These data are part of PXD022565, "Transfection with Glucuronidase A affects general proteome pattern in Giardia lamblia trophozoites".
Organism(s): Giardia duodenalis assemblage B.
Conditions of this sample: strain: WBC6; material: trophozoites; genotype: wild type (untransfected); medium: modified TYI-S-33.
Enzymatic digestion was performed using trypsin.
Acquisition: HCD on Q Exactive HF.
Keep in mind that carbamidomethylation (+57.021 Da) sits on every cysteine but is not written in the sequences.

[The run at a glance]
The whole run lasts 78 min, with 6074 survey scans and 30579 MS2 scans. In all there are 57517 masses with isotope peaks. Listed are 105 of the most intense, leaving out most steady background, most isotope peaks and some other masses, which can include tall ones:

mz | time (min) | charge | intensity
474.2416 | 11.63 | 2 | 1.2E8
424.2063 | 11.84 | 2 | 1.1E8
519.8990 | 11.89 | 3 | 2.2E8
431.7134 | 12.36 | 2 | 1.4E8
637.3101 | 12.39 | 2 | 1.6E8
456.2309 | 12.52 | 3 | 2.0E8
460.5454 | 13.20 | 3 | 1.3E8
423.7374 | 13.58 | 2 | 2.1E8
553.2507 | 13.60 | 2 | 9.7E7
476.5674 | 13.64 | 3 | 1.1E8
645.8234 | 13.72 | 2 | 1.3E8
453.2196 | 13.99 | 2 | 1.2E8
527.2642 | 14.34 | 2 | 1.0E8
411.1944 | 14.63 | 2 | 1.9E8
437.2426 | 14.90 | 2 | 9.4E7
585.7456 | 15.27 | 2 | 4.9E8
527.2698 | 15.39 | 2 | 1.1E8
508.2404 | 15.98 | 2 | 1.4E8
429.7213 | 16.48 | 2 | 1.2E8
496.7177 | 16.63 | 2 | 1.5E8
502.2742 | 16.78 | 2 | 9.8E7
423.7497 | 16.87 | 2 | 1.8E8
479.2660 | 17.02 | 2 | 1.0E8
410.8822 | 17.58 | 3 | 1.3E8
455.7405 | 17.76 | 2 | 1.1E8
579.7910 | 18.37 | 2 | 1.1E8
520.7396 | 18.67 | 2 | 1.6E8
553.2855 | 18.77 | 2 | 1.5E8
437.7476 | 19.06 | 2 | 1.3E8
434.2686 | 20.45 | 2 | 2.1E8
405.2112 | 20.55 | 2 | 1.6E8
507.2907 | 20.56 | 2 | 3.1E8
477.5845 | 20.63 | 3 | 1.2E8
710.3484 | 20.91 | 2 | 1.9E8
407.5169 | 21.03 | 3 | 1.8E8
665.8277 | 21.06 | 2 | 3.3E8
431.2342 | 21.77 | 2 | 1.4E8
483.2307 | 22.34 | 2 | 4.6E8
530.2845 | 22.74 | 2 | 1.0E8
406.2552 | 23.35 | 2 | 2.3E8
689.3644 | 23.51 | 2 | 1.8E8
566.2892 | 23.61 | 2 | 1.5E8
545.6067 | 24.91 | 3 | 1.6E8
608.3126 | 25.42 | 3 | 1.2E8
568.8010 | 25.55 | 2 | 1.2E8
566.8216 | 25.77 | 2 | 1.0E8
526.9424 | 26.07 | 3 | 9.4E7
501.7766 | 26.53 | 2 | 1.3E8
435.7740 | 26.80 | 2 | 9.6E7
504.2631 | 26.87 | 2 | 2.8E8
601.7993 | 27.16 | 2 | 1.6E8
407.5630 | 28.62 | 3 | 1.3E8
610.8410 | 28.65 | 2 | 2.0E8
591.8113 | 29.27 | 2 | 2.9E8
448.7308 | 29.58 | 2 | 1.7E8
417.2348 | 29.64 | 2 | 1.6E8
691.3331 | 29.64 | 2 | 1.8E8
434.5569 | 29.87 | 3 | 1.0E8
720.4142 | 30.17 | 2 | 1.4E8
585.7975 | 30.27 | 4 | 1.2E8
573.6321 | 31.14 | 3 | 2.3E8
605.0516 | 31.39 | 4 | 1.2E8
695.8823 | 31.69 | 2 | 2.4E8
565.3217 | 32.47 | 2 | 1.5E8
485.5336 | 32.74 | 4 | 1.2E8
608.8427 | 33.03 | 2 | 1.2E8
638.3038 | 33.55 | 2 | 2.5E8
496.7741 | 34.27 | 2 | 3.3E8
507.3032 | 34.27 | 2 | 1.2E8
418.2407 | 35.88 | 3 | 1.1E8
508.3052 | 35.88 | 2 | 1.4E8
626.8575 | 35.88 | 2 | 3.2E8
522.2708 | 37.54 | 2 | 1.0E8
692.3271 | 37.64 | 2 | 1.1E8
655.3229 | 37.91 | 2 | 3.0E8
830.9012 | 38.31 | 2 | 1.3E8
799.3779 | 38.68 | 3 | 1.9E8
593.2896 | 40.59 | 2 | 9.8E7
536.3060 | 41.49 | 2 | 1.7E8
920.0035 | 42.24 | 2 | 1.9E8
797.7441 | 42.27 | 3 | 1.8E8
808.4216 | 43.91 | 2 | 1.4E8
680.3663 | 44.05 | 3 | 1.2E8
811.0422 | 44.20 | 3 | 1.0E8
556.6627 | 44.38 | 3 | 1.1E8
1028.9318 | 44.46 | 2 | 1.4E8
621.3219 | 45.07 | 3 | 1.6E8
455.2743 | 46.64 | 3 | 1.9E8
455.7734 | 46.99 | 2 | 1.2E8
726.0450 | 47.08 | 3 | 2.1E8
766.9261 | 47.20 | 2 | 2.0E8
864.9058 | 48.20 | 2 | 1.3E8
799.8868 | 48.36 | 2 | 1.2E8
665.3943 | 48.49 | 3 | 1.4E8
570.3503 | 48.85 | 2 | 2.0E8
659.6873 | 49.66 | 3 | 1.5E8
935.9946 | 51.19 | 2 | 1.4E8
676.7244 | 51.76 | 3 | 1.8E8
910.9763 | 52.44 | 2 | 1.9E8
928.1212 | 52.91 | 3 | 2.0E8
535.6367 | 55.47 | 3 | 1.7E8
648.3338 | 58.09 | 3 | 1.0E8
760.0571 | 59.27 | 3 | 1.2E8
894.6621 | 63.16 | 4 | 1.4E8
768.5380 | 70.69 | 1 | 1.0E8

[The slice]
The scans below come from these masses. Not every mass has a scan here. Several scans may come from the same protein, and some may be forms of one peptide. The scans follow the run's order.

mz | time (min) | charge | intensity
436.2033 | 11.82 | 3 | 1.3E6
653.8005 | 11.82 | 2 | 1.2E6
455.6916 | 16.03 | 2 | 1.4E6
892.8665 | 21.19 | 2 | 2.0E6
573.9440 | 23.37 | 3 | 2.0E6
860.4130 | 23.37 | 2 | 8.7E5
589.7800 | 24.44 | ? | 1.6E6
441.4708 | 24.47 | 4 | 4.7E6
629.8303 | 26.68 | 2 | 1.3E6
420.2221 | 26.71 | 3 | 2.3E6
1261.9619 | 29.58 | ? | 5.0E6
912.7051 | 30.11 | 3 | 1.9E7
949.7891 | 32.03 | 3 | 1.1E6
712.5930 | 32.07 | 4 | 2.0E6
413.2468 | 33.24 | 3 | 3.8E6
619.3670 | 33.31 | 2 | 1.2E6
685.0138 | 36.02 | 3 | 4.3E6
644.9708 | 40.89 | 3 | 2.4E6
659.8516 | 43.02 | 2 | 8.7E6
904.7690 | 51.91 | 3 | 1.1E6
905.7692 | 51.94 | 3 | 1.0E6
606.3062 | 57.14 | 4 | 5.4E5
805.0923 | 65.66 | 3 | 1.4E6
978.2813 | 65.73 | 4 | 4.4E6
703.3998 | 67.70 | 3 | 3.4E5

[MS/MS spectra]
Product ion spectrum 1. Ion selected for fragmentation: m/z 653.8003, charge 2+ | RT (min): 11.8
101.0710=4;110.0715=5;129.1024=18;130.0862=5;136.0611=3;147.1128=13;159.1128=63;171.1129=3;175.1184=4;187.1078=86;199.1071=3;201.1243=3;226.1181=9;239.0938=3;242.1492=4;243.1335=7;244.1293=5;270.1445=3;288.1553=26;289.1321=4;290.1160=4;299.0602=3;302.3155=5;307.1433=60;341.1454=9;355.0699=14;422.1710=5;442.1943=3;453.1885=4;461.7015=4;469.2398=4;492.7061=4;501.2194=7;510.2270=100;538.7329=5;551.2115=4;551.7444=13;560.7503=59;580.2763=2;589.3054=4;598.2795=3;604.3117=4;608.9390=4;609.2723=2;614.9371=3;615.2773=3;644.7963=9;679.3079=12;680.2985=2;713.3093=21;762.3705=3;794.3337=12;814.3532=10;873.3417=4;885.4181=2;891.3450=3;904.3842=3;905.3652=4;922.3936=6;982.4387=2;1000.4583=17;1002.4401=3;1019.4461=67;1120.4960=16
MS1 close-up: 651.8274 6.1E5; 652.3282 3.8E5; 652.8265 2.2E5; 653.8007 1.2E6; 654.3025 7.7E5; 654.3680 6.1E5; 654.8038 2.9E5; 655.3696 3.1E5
First choice: SVTPQDKEDCK
Match confidence: firm
Fragment annotation: 101.0710 imm(Q), 129.1024 y1-H2O, 130.0862 y1-NH3, 147.1128 y1, 159.1128 a2, 171.1129 internal TP-CO, 187.1078 b2, 199.1071 internal TP, 201.1243 internal VT, 226.1181 internal PQ, 244.1293 internal DK, 270.1445 b3-H2O, 288.1553 b3, 289.1321 y2-H2O, 290.1160 y2-NH3, 307.1433 y2, 341.1454 internal PQD, 422.1710 y3, 442.1943 internal TPQD, 453.1885 y7-NH3 2+, 461.7015 y7 2+, 469.2398 internal PQDK, 501.2194 y8-H2O 2+, 510.2270 y8 2+, 551.2115 y4, 551.7444 y9-H2O 2+, 560.7503 y9 2+, 598.2795 internal PQDKE, 644.7963 p-H2O 2+, 679.3079 y5, 713.3093 internal PQDKED, 794.3337 y6, 904.3842 y7-H2O, 905.3652 y7-NH3, 922.3936 y7, 982.4387 b9-H2O, 1000.4583 b9, 1019.4461 y8, 1120.4960 y9

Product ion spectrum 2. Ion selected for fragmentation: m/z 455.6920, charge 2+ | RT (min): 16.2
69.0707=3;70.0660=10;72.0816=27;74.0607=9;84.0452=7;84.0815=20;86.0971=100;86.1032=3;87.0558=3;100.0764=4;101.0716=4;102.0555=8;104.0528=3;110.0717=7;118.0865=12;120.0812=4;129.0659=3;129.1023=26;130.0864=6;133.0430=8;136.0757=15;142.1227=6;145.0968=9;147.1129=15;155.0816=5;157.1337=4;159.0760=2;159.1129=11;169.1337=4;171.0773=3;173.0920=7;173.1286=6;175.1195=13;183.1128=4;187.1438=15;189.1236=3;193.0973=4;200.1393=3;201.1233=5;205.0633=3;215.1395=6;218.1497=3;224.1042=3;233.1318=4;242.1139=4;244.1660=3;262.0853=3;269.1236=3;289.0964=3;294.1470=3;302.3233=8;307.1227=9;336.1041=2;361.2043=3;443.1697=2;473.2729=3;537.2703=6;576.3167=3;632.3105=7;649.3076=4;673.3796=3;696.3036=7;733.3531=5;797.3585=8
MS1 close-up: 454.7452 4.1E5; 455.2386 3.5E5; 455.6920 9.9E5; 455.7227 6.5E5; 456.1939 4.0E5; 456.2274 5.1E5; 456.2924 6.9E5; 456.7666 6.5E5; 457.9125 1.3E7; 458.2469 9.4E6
First choice: no confident match

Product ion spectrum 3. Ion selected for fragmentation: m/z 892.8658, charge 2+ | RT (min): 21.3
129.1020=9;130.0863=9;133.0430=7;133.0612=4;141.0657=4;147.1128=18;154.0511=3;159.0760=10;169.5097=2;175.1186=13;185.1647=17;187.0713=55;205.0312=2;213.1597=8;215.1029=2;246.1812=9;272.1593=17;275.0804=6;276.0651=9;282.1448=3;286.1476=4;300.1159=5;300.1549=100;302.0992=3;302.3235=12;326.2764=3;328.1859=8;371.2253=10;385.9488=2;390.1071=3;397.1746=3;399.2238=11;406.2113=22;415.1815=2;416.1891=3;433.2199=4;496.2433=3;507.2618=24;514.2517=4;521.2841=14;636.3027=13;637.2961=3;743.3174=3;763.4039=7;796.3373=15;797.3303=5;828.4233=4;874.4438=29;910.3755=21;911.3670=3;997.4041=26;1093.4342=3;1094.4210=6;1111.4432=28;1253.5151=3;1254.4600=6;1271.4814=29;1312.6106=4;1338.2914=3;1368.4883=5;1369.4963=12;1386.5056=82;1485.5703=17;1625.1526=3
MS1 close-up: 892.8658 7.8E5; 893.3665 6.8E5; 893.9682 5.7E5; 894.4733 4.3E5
First choice: GELVDCNSNCETCVK
Match confidence: firm
Fragment annotation: 129.1020 y1-H2O, 130.0863 y1-NH3, 133.0430 imm(C(cam)), 147.1128 y1, 159.0760 a2, 185.1647 internal LV-CO, 187.0713 b2, 213.1597 internal LV, 215.1029 internal VD, 246.1812 y2, 272.1593 a3, 275.0804 internal CN, 276.0651 internal DC, 282.1448 b3-H2O, 300.1549 b3, 328.1859 internal LVD, 390.1071 internal DCN, 399.2238 b4, 406.2113 y3, 496.2433 b5-H2O, 507.2618 y4, 514.2517 b5, 636.3027 y5, 796.3373 y6, 910.3755 y7, 997.4041 y8, 1093.4342 y9-H2O, 1094.4210 y9-NH3, 1111.4432 y9, 1254.4600 y10-NH3, 1271.4814 y10, 1368.4883 y11-H2O, 1386.5056 y11, 1485.5703 y12

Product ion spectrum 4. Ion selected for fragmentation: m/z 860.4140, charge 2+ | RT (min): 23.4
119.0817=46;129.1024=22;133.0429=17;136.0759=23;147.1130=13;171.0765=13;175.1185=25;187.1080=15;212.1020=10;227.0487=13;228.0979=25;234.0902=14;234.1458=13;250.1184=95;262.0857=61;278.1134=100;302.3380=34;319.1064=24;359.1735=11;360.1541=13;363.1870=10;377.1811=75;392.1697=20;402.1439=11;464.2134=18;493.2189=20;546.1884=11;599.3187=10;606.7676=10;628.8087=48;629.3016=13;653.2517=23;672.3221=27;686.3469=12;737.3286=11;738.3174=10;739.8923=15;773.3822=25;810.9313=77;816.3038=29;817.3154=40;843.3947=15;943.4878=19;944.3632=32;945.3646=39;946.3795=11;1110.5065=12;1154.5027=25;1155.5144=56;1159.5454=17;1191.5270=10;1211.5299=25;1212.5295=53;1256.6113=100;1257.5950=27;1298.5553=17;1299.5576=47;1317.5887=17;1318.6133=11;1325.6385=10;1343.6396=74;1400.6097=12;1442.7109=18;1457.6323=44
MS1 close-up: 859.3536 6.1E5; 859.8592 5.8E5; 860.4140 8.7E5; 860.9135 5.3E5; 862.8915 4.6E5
First choice: NYVSPSEGISSHVESK
Match confidence: firm
Fragment annotation: 129.1024 y1-H2O, 136.0759 imm(Y), 147.1130 y1, 187.1080 internal VS, 234.1458 y2, 250.1184 a2, 278.1134 b2, 359.1735 b3-H2O, 360.1541 b3-NH3, 363.1870 y3, 377.1811 b3, 464.2134 b4, 599.3187 y5, 628.8087 y12 2+, 672.3221 y13 2+, 686.3469 y6, 773.3822 y7, 943.4878 y9, 1159.5454 y11, 1256.6113 y12, 1325.6385 y13-H2O, 1343.6396 y13, 1442.7109 y14

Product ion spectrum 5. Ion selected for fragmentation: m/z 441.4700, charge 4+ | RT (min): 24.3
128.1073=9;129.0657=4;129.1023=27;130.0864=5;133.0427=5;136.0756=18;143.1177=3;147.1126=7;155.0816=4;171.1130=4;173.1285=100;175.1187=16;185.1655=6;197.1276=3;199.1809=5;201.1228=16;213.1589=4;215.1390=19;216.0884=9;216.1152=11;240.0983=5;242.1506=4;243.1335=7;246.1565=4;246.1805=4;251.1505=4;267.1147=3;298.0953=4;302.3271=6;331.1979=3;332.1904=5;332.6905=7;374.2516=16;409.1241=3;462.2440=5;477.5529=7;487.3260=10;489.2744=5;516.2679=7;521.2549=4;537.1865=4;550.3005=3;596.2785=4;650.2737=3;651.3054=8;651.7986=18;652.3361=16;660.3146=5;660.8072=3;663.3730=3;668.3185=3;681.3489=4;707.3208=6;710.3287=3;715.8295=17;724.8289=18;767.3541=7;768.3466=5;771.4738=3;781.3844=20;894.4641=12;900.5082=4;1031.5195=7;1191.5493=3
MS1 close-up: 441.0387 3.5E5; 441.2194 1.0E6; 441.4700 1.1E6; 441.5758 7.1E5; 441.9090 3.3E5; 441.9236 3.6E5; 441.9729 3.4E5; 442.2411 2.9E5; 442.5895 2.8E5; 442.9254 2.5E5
First choice: SIIEQCHIEYDKAR at M+1
Match confidence: good
Fragment annotation: 133.0427 imm(C(cam)), 136.0756 imm(Y), 173.1285 a2, 175.1187 y1, 201.1228 b2, 215.1390 internal IE-CO, 243.1335 internal IE, 246.1565 y2, 251.1505 internal HI, 298.0953 internal CH, 374.2516 y3, 489.2744 y4, 516.2679 y8 2+, 521.2549 y12 3+, 596.2785 y9 2+, 651.3054 y10-H2O 2+, 651.7986 y10-NH3 2+, 652.3361 y5, 660.3146 y10 2+, 715.8295 y11-H2O 2+, 724.8289 y11 2+, 781.3844 y6, 894.4641 y7, 1031.5195 y8, 1191.5493 y9

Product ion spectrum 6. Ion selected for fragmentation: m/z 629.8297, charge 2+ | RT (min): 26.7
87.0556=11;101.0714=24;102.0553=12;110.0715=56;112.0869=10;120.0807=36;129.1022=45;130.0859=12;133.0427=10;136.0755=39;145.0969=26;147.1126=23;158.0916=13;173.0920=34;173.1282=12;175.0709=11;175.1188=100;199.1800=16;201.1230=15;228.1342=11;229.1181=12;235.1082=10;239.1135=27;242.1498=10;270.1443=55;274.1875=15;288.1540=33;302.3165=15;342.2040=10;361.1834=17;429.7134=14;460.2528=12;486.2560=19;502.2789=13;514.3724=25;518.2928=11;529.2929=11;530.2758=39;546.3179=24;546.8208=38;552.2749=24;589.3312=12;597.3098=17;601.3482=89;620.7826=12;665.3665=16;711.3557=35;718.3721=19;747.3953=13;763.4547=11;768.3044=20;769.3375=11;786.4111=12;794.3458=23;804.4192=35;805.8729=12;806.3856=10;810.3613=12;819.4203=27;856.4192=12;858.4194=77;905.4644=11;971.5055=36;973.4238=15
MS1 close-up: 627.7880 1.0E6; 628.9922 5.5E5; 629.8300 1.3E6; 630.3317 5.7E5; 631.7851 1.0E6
First choice: SSIIFNHVGER
Match confidence: firm
Fragment annotation: 87.0556 imm(N), 102.0553 imm(E), 110.0715 imm(H), 112.0869 imm(R-NH3), 120.0807 imm(F), 158.0916 y1-NH3, 175.0709 b2, 175.1188 y1, 270.1443 b3-H2O, 288.1540 b3, 361.1834 y3, 429.7134 y7 2+, 460.2528 y4, 486.2560 y8 2+, 597.3098 y5, 711.3557 y6, 858.4194 y7, 971.5055 y8

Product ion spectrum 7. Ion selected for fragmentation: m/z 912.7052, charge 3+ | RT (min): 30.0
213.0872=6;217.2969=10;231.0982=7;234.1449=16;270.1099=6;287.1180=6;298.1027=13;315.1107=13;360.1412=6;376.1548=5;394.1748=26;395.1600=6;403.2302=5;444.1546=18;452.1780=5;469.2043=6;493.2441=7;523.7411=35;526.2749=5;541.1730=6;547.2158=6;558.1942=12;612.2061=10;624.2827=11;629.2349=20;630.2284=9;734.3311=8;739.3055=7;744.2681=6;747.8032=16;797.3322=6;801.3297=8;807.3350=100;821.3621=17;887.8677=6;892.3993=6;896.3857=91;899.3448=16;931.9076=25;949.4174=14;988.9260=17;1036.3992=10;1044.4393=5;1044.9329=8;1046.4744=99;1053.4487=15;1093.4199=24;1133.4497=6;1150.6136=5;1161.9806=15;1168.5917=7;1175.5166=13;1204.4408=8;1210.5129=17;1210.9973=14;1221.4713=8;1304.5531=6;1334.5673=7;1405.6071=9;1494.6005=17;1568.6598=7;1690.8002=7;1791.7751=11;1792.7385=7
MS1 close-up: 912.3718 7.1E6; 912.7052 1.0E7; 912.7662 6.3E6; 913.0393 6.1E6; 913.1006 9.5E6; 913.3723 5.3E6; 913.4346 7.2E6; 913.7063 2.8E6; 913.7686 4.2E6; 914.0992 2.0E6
First choice: EADPGCENAPTVCLQGHCDMVCSK at M+1
Match confidence: good
Fragment annotation: 213.0872 internal DP, 234.1449 y2, 270.1099 internal DPG, 298.1027 b3-H2O, 315.1107 internal PGC, 394.1748 y3, 395.1600 b4-H2O, 444.1546 internal PGCE, 452.1780 b5-H2O, 493.2441 y4, 547.2158 y9 2+, 558.1942 internal PGCEN, 612.2061 b6-H2O, 624.2827 y5, 629.2349 internal PGCENA, 630.2284 b6, 739.3055 y6, 747.8032 y12 2+, 797.3322 y13 2+, 807.3350 y21 3+, 887.8677 y15-NH3 2+, 896.3857 y15 2+, 899.3448 y7, 931.9076 y16 2+, 988.9260 y17 2+, 1036.3992 y8, 1044.4393 y18-H2O 2+, 1044.9329 y18-NH3 2+, 1053.4487 y18 2+, 1093.4199 y9, 1133.4497 y19 2+, 1161.9806 y20 2+, 1204.4408 y10-NH3, 1210.5129 y21 2+, 1221.4713 y10, 1334.5673 y11, 1494.6005 y12, 1791.7751 y15
Likely interfering peptide: ELEQKPVGSTVYTEEPGASSEDLDR/3 at m/z 912.77, with 403.2302 y3, 734.3311 y6, 821.3621 y7, 892.3993 y8, 949.4174 y9, 1046.4744 y10, 1175.5166 y11, 1304.5531 y12, 1405.6071 y13

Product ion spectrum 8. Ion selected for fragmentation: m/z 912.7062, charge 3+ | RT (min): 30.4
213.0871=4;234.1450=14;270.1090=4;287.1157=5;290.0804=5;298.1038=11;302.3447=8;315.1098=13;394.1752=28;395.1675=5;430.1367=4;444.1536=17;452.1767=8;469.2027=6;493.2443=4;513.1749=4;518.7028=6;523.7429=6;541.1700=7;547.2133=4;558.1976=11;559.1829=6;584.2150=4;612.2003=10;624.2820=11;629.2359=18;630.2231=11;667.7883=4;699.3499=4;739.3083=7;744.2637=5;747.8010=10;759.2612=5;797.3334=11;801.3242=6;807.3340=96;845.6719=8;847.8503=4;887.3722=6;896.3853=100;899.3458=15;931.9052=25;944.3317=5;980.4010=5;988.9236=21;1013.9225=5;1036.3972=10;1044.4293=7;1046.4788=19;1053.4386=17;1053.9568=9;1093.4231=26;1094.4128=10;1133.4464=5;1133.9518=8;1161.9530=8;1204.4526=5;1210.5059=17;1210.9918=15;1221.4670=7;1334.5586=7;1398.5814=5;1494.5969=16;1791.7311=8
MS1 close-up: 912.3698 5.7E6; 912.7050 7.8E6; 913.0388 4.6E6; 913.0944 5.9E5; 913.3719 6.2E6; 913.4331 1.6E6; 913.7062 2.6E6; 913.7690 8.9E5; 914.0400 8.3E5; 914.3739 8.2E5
First choice: EADPGCENAPTVCLQGHCDMVCSK at M+1
Match confidence: good
Fragment annotation: 213.0871 internal DP, 234.1450 y2, 270.1090 internal DPG, 290.0804 internal CE, 298.1038 b3-H2O, 315.1098 internal PGC, 394.1752 y3, 430.1367 internal DPGC, 444.1536 internal PGCE, 452.1767 b5-H2O, 493.2443 y4, 518.7028 y8 2+, 547.2133 y9 2+, 558.1976 internal PGCEN, 612.2003 b6-H2O, 624.2820 y5, 629.2359 internal PGCENA, 630.2231 b6, 667.7883 y11 2+, 699.3499 internal PTVCLQ, 739.3083 y6, 747.8010 y12 2+, 759.2612 b7, 797.3334 y13 2+, 807.3340 y21 3+, 845.6719 y22 3+, 847.8503 y14 2+, 887.3722 y15-H2O 2+, 896.3853 y15 2+, 899.3458 y7, 931.9052 y16 2+, 944.3317 b9, 980.4010 y17-NH3 2+, 988.9236 y17 2+, 1036.3972 y8, 1044.4293 y18-H2O 2+, 1053.4386 y18 2+, 1093.4231 y9, 1133.4464 y19 2+, 1133.9518 y19 2+ iso1, 1161.9530 y20 2+, 1204.4526 y10-NH3, 1210.5059 y21 2+, 1221.4670 y10, 1334.5586 y11, 1494.5969 y12, 1791.7311 y15

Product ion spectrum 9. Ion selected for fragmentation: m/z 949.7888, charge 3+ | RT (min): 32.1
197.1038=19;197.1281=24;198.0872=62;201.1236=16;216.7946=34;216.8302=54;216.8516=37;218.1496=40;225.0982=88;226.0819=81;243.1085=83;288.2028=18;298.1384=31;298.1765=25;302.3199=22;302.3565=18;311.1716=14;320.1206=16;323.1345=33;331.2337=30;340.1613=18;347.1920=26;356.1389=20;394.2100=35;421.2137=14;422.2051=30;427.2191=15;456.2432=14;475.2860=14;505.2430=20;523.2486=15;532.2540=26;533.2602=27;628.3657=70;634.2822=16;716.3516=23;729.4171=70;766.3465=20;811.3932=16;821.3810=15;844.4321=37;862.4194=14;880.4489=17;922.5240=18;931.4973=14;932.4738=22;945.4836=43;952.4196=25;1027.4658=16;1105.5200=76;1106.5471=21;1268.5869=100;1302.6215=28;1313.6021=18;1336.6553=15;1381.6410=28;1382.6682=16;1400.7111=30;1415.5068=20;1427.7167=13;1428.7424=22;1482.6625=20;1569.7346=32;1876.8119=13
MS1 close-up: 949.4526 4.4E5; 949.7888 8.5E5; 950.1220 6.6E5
First choice: QNPVTEVDKEHSTIYCTDTPAEIAK at M+1
Match confidence: firm
Fragment annotation: 197.1281 internal PV, 201.1236 y2-NH3, 218.1496 y2, 225.0982 b2-H2O, 226.0819 b2-NH3, 243.1085 b2, 298.1384 internal PAE, 298.1765 internal PVT, 311.1716 internal NPV, 323.1345 b3-NH3, 331.2337 y3, 340.1613 b3, 421.2137 b4-H2O, 422.2051 b4-NH3, 427.2191 internal PVTE, 523.2486 b5-NH3, 628.3657 y6, 729.4171 y7, 844.4321 y8, 862.4194 b15-H2O 2+, 945.4836 y9, 1105.5200 y10, 1268.5869 y11, 1302.6215 y23 2+, 1381.6410 y12, 1569.7346 y14

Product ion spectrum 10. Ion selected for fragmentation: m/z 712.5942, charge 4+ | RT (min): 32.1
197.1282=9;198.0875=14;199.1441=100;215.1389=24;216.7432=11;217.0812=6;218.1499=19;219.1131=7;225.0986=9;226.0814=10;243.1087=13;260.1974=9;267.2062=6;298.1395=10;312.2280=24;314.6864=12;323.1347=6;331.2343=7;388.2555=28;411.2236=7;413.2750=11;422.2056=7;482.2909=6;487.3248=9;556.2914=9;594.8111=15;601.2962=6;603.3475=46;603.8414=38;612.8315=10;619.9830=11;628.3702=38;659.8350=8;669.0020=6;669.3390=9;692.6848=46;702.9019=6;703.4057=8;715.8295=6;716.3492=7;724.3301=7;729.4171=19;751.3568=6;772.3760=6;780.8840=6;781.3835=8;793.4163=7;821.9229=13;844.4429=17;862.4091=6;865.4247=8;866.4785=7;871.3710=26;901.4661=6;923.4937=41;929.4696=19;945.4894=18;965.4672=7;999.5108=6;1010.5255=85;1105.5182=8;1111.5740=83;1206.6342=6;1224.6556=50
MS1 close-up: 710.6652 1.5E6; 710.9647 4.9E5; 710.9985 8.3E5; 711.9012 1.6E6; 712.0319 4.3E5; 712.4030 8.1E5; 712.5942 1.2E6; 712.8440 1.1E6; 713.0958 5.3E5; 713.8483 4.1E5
First choice: QNPVTEVDKEHSTIYCTDTPAEIAK at M+1
Match confidence: good
Fragment annotation: 218.1499 y2, 225.0986 b2-H2O, 226.0814 b2-NH3, 243.1087 b2, 314.6864 y6 2+, 323.1347 b3-NH3, 331.2343 y3, 422.2056 b4-NH3, 628.3702 y6, 729.4171 y7, 751.3568 b7-NH3, 780.8840 b14-H2O 2+, 781.3835 b14-NH3 2+, 844.4429 y8, 945.4894 y9, 1105.5182 y10

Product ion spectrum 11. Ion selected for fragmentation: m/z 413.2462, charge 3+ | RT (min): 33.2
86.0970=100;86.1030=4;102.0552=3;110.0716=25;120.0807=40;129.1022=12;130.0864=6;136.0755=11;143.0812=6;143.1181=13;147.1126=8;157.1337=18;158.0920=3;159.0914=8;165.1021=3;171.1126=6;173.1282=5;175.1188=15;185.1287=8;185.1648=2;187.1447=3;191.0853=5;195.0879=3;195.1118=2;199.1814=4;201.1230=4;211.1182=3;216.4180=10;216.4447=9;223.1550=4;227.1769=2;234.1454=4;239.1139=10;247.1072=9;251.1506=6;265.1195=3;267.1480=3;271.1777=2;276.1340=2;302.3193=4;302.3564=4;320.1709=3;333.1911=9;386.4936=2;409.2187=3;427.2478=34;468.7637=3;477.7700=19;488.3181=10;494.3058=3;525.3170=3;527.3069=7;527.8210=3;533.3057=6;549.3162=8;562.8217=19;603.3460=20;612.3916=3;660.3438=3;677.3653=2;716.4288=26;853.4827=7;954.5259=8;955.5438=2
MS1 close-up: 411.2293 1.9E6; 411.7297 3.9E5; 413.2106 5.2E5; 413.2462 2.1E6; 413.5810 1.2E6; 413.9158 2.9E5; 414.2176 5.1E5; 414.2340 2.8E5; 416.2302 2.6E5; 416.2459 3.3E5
First choice: IAVTHLDTVLR
Match confidence: firm
Fragment annotation: 86.0970 imm(L/I), 110.0716 imm(H), 143.1181 internal AV-CO, 157.1337 a2, 158.0920 y1-NH3, 171.1126 internal AV, 173.1282 internal VT-CO, 175.1188 y1, 185.1287 b2, 201.1230 internal VT, 211.1182 internal TH-CO, 223.1550 internal HL-CO, 239.1139 internal TH, 251.1506 internal HL, 271.1777 y2-NH3, 409.2187 internal AVTH, 427.2478 y7 2+, 468.7637 y8-H2O 2+, 477.7700 y8 2+, 488.3181 y4, 527.3069 y9 2+, 562.8217 y10 2+, 603.3460 y5, 716.4288 y6, 853.4827 y7, 954.5259 y8

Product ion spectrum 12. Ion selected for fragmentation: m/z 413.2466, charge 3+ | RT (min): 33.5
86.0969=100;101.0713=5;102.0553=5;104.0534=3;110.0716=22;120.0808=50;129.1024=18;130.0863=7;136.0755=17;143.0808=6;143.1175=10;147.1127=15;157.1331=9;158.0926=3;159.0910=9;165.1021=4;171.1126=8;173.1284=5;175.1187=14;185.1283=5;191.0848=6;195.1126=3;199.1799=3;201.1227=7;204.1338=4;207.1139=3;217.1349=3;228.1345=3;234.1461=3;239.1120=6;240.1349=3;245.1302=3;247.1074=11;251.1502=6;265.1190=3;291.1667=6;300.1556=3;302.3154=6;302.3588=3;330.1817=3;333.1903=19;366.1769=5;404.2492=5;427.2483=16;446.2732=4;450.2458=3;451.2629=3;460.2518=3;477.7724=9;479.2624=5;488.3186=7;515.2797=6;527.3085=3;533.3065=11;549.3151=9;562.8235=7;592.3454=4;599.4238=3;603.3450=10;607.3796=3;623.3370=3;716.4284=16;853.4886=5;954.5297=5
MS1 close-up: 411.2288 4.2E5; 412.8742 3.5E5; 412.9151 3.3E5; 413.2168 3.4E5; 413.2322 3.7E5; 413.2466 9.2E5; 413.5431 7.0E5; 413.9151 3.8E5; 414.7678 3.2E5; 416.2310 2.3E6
Same precursor as scan 11 and at about the same time. Shared peaks include scan 11's y5, y6, y7, y7 2+, y8, y8 2+, y9 2+ and y10 2+.
First choice: IAVTHLDTVLR
Match confidence: firm
Fragment annotation: 86.0969 imm(L/I), 110.0716 imm(H), 143.1175 internal AV-CO, 157.1331 a2, 158.0926 y1-NH3, 171.1126 internal AV, 173.1284 internal VT-CO, 175.1187 y1, 185.1283 b2, 201.1227 internal VT, 239.1120 internal TH, 251.1502 internal HL, 366.1769 internal HLD, 427.2483 y7 2+, 451.2629 internal VTHL, 477.7724 y8 2+, 488.3186 y4, 527.3085 y9 2+, 562.8235 y10 2+, 603.3450 y5, 716.4284 y6, 853.4886 y7, 954.5297 y8

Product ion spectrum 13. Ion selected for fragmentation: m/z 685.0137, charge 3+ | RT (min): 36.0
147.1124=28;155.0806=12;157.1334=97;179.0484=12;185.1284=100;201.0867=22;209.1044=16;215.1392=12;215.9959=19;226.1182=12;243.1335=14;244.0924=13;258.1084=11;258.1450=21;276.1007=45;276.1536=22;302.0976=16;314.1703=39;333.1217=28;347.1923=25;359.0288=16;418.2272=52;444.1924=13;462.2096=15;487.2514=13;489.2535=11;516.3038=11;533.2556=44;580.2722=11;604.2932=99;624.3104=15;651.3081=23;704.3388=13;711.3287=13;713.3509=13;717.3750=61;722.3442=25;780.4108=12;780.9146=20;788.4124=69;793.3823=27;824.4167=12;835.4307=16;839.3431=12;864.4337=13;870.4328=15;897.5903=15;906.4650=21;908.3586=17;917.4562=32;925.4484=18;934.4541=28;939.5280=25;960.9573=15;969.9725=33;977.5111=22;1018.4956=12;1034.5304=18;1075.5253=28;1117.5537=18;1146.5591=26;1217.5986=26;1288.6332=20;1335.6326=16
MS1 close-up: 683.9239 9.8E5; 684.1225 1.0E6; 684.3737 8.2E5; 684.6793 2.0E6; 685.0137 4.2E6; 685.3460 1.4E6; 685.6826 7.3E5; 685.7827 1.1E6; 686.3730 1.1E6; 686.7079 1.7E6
First choice: IAELEAHAAAGTEALADAAEK at M+1
Match confidence: firm
Fragment annotation: 147.1124 y1, 157.1334 a2, 185.1284 b2, 201.0867 internal AE, 209.1044 internal AH, 215.1392 internal EL-CO, 243.1335 internal EL, 258.1084 internal ADA, 258.1450 y2-H2O, 276.1536 y2, 314.1703 b3, 347.1923 y3, 418.2272 y4, 489.2535 b10 2+, 533.2556 y5, 604.2932 y6, 704.3388 y15-H2O 2+, 713.3509 y15 2+, 717.3750 y7, 788.4124 y8, 835.4307 b8, 906.4650 b9, 917.4562 y9, 925.4484 y19-H2O 2+, 934.4541 y19 2+, 969.9725 y20 2+, 977.5111 b10, 1018.4956 y10, 1034.5304 b11, 1075.5253 y11, 1117.5537 b12-H2O, 1146.5591 y12, 1217.5986 y13, 1288.6332 y14

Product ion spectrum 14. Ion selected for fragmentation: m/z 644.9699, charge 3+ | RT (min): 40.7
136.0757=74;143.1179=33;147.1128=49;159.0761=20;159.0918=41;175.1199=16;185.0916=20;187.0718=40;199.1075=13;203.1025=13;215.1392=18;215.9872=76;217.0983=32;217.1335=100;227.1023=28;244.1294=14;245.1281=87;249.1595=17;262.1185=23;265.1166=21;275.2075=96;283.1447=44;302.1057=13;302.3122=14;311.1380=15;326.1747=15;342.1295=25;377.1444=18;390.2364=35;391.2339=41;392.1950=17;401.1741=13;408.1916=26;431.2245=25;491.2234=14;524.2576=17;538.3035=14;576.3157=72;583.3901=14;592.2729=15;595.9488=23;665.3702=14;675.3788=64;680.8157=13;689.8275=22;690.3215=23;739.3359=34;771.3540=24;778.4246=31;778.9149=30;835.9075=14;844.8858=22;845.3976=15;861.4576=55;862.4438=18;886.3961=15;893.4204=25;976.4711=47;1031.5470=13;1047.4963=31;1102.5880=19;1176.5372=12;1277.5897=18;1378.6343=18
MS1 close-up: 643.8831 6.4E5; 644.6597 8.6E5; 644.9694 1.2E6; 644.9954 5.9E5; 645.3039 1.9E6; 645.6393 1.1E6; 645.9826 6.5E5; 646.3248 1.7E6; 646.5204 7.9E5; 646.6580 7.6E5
First choice: FPFYTTEADGEVWDKK
Match confidence: firm
Fragment annotation: 136.0757 imm(Y), 147.1128 y1, 159.0761 internal AD-CO, 159.0918 imm(W), 185.0916 internal TT-H2O, 187.0718 internal AD, 203.1025 internal TT, 217.1335 a2, 244.1294 internal DK, 245.1281 b2, 265.1166 internal YT, 275.2075 y2, 283.1447 internal FY-CO, 311.1380 internal FY, 390.2364 y3, 392.1950 b3, 408.1916 internal PFY, 431.2245 y7 2+, 524.2576 y9 2+, 576.3157 y4, 595.9488 y15 3+, 675.3788 y5, 680.8157 y12-H2O 2+, 689.8275 y12 2+, 739.3359 b6-H2O, 771.3540 y13 2+, 844.8858 y14 2+, 861.4576 y7, 886.3961 b7, 893.4204 y15 2+, 976.4711 y8, 1047.4963 y9, 1176.5372 y10, 1277.5897 y11, 1378.6343 y12

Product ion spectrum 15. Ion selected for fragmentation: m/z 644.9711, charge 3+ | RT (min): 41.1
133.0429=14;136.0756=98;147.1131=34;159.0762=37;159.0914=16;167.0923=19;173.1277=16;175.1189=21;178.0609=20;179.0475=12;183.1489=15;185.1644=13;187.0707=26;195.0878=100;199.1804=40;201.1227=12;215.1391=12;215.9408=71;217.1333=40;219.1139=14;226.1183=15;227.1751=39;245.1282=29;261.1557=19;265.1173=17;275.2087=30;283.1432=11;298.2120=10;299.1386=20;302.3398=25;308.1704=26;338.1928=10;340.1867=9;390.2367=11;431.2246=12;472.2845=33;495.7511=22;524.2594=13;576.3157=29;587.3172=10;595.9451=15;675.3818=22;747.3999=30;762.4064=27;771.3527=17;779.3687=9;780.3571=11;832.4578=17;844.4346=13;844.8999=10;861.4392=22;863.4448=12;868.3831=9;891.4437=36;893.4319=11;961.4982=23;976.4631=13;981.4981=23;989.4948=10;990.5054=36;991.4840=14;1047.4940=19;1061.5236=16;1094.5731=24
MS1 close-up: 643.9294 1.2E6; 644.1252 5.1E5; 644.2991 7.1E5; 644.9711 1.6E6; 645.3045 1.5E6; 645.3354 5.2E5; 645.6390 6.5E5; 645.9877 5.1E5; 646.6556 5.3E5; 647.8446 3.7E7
Same precursor as scan 14 and at about the same time. Recurring here: that scan's y7 2+, y8, y9, y9 2+, y13 2+, y14 2+, y15 2+ and y15 3+.
First choice: FPFYTTEADGEVWDKK
Match confidence: firm
Fragment annotation: 136.0756 imm(Y), 147.1131 y1, 159.0914 imm(W), 217.1333 a2, 245.1282 b2, 275.2087 y2, 338.1928 y5 2+, 390.2367 y3, 431.2246 y7 2+, 524.2594 y9 2+, 576.3157 y4, 595.9451 y15 3+, 675.3818 y5, 771.3527 y13 2+, 844.4346 y7-NH3, 844.8999 y14 2+, 861.4392 y7, 868.3831 b7-H2O, 893.4319 y15 2+, 976.4631 y8, 1047.4940 y9

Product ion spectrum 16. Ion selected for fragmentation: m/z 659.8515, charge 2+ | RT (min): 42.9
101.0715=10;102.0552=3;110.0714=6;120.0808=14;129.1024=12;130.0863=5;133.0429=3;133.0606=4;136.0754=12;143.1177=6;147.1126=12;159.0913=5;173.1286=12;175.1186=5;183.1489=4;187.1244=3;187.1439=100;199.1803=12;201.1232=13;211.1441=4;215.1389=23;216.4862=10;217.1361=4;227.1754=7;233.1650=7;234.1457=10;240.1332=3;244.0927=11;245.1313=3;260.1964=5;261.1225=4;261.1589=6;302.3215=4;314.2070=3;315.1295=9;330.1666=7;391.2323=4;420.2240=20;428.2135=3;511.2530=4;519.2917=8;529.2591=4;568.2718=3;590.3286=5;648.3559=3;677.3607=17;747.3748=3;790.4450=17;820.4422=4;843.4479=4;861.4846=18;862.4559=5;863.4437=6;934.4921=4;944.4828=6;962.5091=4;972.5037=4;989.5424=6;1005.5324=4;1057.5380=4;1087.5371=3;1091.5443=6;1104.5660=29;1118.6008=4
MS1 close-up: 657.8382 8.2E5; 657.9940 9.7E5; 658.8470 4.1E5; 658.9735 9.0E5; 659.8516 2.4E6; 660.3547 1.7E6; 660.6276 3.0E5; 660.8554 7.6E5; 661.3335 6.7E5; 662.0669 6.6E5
First choice: TIDQALSAVWSK
Match confidence: firm
Fragment annotation: 101.0715 imm(Q), 129.1024 y1-H2O, 130.0863 y1-NH3, 147.1126 y1, 159.0913 imm(W), 173.1286 internal LS-CO, 187.1439 a2, 201.1232 internal LS, 215.1389 b2, 234.1457 y2, 244.0927 internal DQ, 315.1295 internal DQA, 330.1666 b3, 420.2240 y3, 428.2135 internal IDQA, 511.2530 b5-H2O, 519.2917 y4, 529.2591 b5, 590.3286 y5, 677.3607 y6, 790.4450 y7, 861.4846 y8, 989.5424 y9, 1087.5371 y10-NH3, 1104.5660 y10

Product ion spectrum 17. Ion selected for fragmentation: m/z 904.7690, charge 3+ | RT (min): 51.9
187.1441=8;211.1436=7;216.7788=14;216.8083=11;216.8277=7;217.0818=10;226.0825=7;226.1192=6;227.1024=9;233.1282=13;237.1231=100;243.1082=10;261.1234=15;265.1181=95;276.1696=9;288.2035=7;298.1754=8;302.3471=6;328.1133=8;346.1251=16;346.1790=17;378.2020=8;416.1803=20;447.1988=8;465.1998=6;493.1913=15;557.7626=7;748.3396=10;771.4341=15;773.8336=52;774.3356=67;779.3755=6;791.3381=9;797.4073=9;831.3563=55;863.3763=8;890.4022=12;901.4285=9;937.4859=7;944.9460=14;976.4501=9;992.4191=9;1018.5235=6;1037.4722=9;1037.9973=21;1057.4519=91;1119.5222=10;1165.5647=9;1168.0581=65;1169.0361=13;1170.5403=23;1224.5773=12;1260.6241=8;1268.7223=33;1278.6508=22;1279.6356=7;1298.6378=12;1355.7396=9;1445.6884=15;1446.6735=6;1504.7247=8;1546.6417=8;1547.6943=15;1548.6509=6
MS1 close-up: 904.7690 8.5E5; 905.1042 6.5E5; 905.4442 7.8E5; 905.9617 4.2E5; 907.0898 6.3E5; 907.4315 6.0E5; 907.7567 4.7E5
First choice: TYLPYWSEQVFKLPEPGSEDNGR
Match confidence: firm
Fragment annotation: 211.1436 internal LP, 217.0818 internal SE, 227.1024 internal PE, 233.1282 internal PY-CO, 237.1231 a2, 261.1234 internal PY, 265.1181 b2, 276.1696 internal FK, 346.1790 y3, 378.2020 b3, 416.1803 y8 2+, 447.1988 internal PYW, 791.3381 internal PYWSEQ, 831.3563 y8, 901.4285 y16 2+, 944.9460 y17 2+, 1018.5235 b17 2+, 1037.9973 y18 2+, 1057.4519 y10, 1119.5222 y19 2+, 1168.0581 y20 2+, 1170.5403 y11, 1224.5773 y21 2+, 1298.6378 y12, 1445.6884 y13

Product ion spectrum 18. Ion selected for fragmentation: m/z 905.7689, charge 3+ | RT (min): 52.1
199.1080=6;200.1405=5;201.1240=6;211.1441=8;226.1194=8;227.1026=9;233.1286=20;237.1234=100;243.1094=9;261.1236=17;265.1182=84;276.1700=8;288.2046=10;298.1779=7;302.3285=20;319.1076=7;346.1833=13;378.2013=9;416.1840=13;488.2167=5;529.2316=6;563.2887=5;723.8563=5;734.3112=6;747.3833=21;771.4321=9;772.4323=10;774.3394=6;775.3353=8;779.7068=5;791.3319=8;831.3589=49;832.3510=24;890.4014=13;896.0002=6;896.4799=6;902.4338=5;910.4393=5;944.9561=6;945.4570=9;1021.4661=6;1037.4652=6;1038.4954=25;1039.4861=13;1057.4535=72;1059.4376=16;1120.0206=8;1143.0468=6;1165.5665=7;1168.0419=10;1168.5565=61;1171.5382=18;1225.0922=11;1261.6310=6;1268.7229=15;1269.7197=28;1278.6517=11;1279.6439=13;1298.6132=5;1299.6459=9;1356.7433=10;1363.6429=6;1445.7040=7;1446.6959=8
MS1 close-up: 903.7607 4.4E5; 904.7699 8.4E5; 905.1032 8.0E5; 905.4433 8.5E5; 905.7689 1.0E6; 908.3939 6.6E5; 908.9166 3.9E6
First choice: TYLPYWSEQ[Deamidated]VFKLPEPGSEDNGR at M+2
Match confidence: good
Fragment annotation: 199.1080 internal PE-CO, 211.1441 internal LP, 227.1026 internal PE, 233.1286 internal PY-CO, 237.1234 a2, 261.1236 internal PY, 265.1182 b2, 276.1700 internal FK, 346.1833 y3, 378.2013 b3, 416.1840 y8 2+, 529.2316 y10 2+, 734.3112 y7, 831.3589 y8, 945.4570 y17 2+, 1038.4954 y18 2+, 1057.4535 y10, 1120.0206 y19 2+, 1168.5565 y20 2+, 1225.0922 y21 2+, 1445.7040 y13, 1446.6959 y13 iso1

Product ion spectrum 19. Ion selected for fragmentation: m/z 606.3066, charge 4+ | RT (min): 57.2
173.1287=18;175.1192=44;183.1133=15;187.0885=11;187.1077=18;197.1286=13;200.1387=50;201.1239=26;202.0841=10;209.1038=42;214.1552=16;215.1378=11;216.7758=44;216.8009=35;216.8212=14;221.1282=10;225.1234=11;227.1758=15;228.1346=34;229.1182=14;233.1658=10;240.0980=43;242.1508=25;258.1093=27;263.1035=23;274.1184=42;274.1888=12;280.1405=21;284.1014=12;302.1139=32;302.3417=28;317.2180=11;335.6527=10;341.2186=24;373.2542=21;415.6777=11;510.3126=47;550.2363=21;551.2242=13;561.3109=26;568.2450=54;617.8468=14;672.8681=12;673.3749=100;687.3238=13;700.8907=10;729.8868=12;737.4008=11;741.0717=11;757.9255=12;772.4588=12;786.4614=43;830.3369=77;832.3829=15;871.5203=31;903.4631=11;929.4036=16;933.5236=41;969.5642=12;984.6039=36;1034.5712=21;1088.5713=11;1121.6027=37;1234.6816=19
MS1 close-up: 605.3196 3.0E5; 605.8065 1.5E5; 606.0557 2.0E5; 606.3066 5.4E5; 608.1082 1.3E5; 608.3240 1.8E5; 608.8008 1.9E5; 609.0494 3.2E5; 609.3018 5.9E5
First choice: AHASSNFDVEQLSTFIYHVVR at M+2
Match confidence: firm
Fragment annotation: 173.1287 internal LS-CO, 175.1192 y1, 183.1133 internal LS-H2O, 201.1239 internal LS, 209.1038 b2, 214.1552 internal QL-CO, 229.1182 internal VE, 240.0980 internal EQ-H2O, 242.1508 internal QL, 258.1093 internal EQ, 263.1035 internal FD, 274.1888 y2, 280.1405 b3, 373.2542 y3, 415.6777 b8 2+, 510.3126 y4, 550.2363 b6-H2O, 551.2242 b6-NH3, 561.3109 y9 2+, 568.2450 b6, 617.8468 y10 2+, 672.8681 y11-H2O 2+, 673.3749 y5, 737.4008 y12-H2O 2+, 786.4614 y6, 830.3369 b8, 929.4036 b9, 933.5236 y7, 1034.5712 y8, 1121.6027 y9, 1234.6816 y10

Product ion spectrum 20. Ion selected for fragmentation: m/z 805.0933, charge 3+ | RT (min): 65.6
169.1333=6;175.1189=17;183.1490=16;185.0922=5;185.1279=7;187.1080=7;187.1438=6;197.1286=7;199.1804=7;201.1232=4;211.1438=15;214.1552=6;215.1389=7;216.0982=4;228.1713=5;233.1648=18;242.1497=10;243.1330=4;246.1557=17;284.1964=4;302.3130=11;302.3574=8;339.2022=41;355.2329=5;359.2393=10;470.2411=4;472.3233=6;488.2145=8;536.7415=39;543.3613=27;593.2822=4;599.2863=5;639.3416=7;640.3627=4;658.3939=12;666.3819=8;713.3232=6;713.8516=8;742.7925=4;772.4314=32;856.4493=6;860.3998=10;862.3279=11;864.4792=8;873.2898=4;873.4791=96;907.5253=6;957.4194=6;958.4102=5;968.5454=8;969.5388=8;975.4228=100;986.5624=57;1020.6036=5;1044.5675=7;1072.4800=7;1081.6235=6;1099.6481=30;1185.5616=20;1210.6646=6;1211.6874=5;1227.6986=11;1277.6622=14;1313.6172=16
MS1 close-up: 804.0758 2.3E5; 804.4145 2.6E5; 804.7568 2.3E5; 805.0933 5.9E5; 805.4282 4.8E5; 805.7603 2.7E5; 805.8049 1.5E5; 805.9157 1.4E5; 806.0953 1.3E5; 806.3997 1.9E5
First choice: unknown

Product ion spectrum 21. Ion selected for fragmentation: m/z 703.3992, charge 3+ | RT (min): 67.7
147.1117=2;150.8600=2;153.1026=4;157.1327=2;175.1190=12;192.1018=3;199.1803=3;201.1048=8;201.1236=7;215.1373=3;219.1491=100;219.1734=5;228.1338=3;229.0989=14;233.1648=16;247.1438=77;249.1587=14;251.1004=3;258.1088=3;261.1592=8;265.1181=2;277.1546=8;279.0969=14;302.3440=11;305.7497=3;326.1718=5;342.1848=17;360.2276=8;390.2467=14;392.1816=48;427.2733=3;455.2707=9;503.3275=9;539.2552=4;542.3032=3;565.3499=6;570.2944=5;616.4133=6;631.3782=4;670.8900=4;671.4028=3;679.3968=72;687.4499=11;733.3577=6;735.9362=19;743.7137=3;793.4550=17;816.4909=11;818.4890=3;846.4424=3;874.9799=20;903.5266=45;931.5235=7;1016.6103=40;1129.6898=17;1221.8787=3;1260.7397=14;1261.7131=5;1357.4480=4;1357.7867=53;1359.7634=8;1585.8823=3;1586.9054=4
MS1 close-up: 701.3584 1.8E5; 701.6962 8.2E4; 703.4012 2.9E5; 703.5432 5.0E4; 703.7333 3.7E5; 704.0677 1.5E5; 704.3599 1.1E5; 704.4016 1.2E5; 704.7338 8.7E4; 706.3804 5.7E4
First choice: VFIYDLPMLLSEALISKR
Match confidence: firm
Fragment annotation: 175.1190 y1, 201.1048 internal PM-CO, 201.1236 internal LS, 219.1491 a2, 229.0989 internal PM, 233.1648 internal FI-CO, 247.1438 b2, 249.1587 internal IY-CO, 251.1004 internal YD-CO, 261.1592 internal FI, 277.1546 internal IY, 279.0969 internal YD, 326.1718 internal DLP, 342.1848 internal LPM, 360.2276 b3, 390.2467 y3, 392.1816 internal IYD, 455.2707 internal LPML, 503.3275 y4, 542.3032 internal PMLLS, 565.3499 y10 2+, 616.4133 y5, 670.8900 y12-NH3 2+, 679.3968 y12 2+, 687.4499 y6, 735.9362 y13 2+, 793.4550 y14 2+, 816.4909 y7, 874.9799 y15 2+, 903.5266 y8, 931.5235 y16 2+, 1016.6103 y9, 1129.6898 y10, 1260.7397 y11, 1357.7867 y12, 1585.8823 y14

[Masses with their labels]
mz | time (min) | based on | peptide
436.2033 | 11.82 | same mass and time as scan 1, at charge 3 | SVTPQDKEDCK
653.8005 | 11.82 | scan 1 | SVTPQDKEDCK
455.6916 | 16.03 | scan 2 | unknown
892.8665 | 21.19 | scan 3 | GELVDCNSNCETCVK
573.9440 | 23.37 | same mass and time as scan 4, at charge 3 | NYVSPSEGISSHVESK
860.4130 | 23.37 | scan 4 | NYVSPSEGISSHVESK
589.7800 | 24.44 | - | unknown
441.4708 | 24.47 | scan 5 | SIIEQCHIEYDKAR at M+1
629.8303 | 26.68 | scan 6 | SSIIFNHVGER
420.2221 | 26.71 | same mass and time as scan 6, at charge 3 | SSIIFNHVGER
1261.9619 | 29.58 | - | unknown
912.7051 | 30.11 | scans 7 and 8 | EADPGCENAPTVCLQGHCDMVCSK at M+1
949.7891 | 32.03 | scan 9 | QNPVTEVDKEHSTIYCTDTPAEIAK at M+1
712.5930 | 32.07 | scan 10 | QNPVTEVDKEHSTIYCTDTPAEIAK at M+1
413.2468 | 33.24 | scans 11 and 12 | IAVTHLDTVLR
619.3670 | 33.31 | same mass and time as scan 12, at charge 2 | IAVTHLDTVLR
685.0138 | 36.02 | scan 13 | IAELEAHAAAGTEALADAAEK at M+1
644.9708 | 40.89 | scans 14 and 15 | FPFYTTEADGEVWDKK
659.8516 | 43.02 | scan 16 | TIDQALSAVWSK
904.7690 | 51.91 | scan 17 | TYLPYWSEQVFKLPEPGSEDNGR
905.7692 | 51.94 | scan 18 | TYLPYWSEQ[Deamidated]VFKLPEPGSEDNGR at M+2
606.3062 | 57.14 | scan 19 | AHASSNFDVEQLSTFIYHVVR at M+2
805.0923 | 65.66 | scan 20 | unknown
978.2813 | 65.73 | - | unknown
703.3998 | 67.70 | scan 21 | VFIYDLPMLLSEALISKR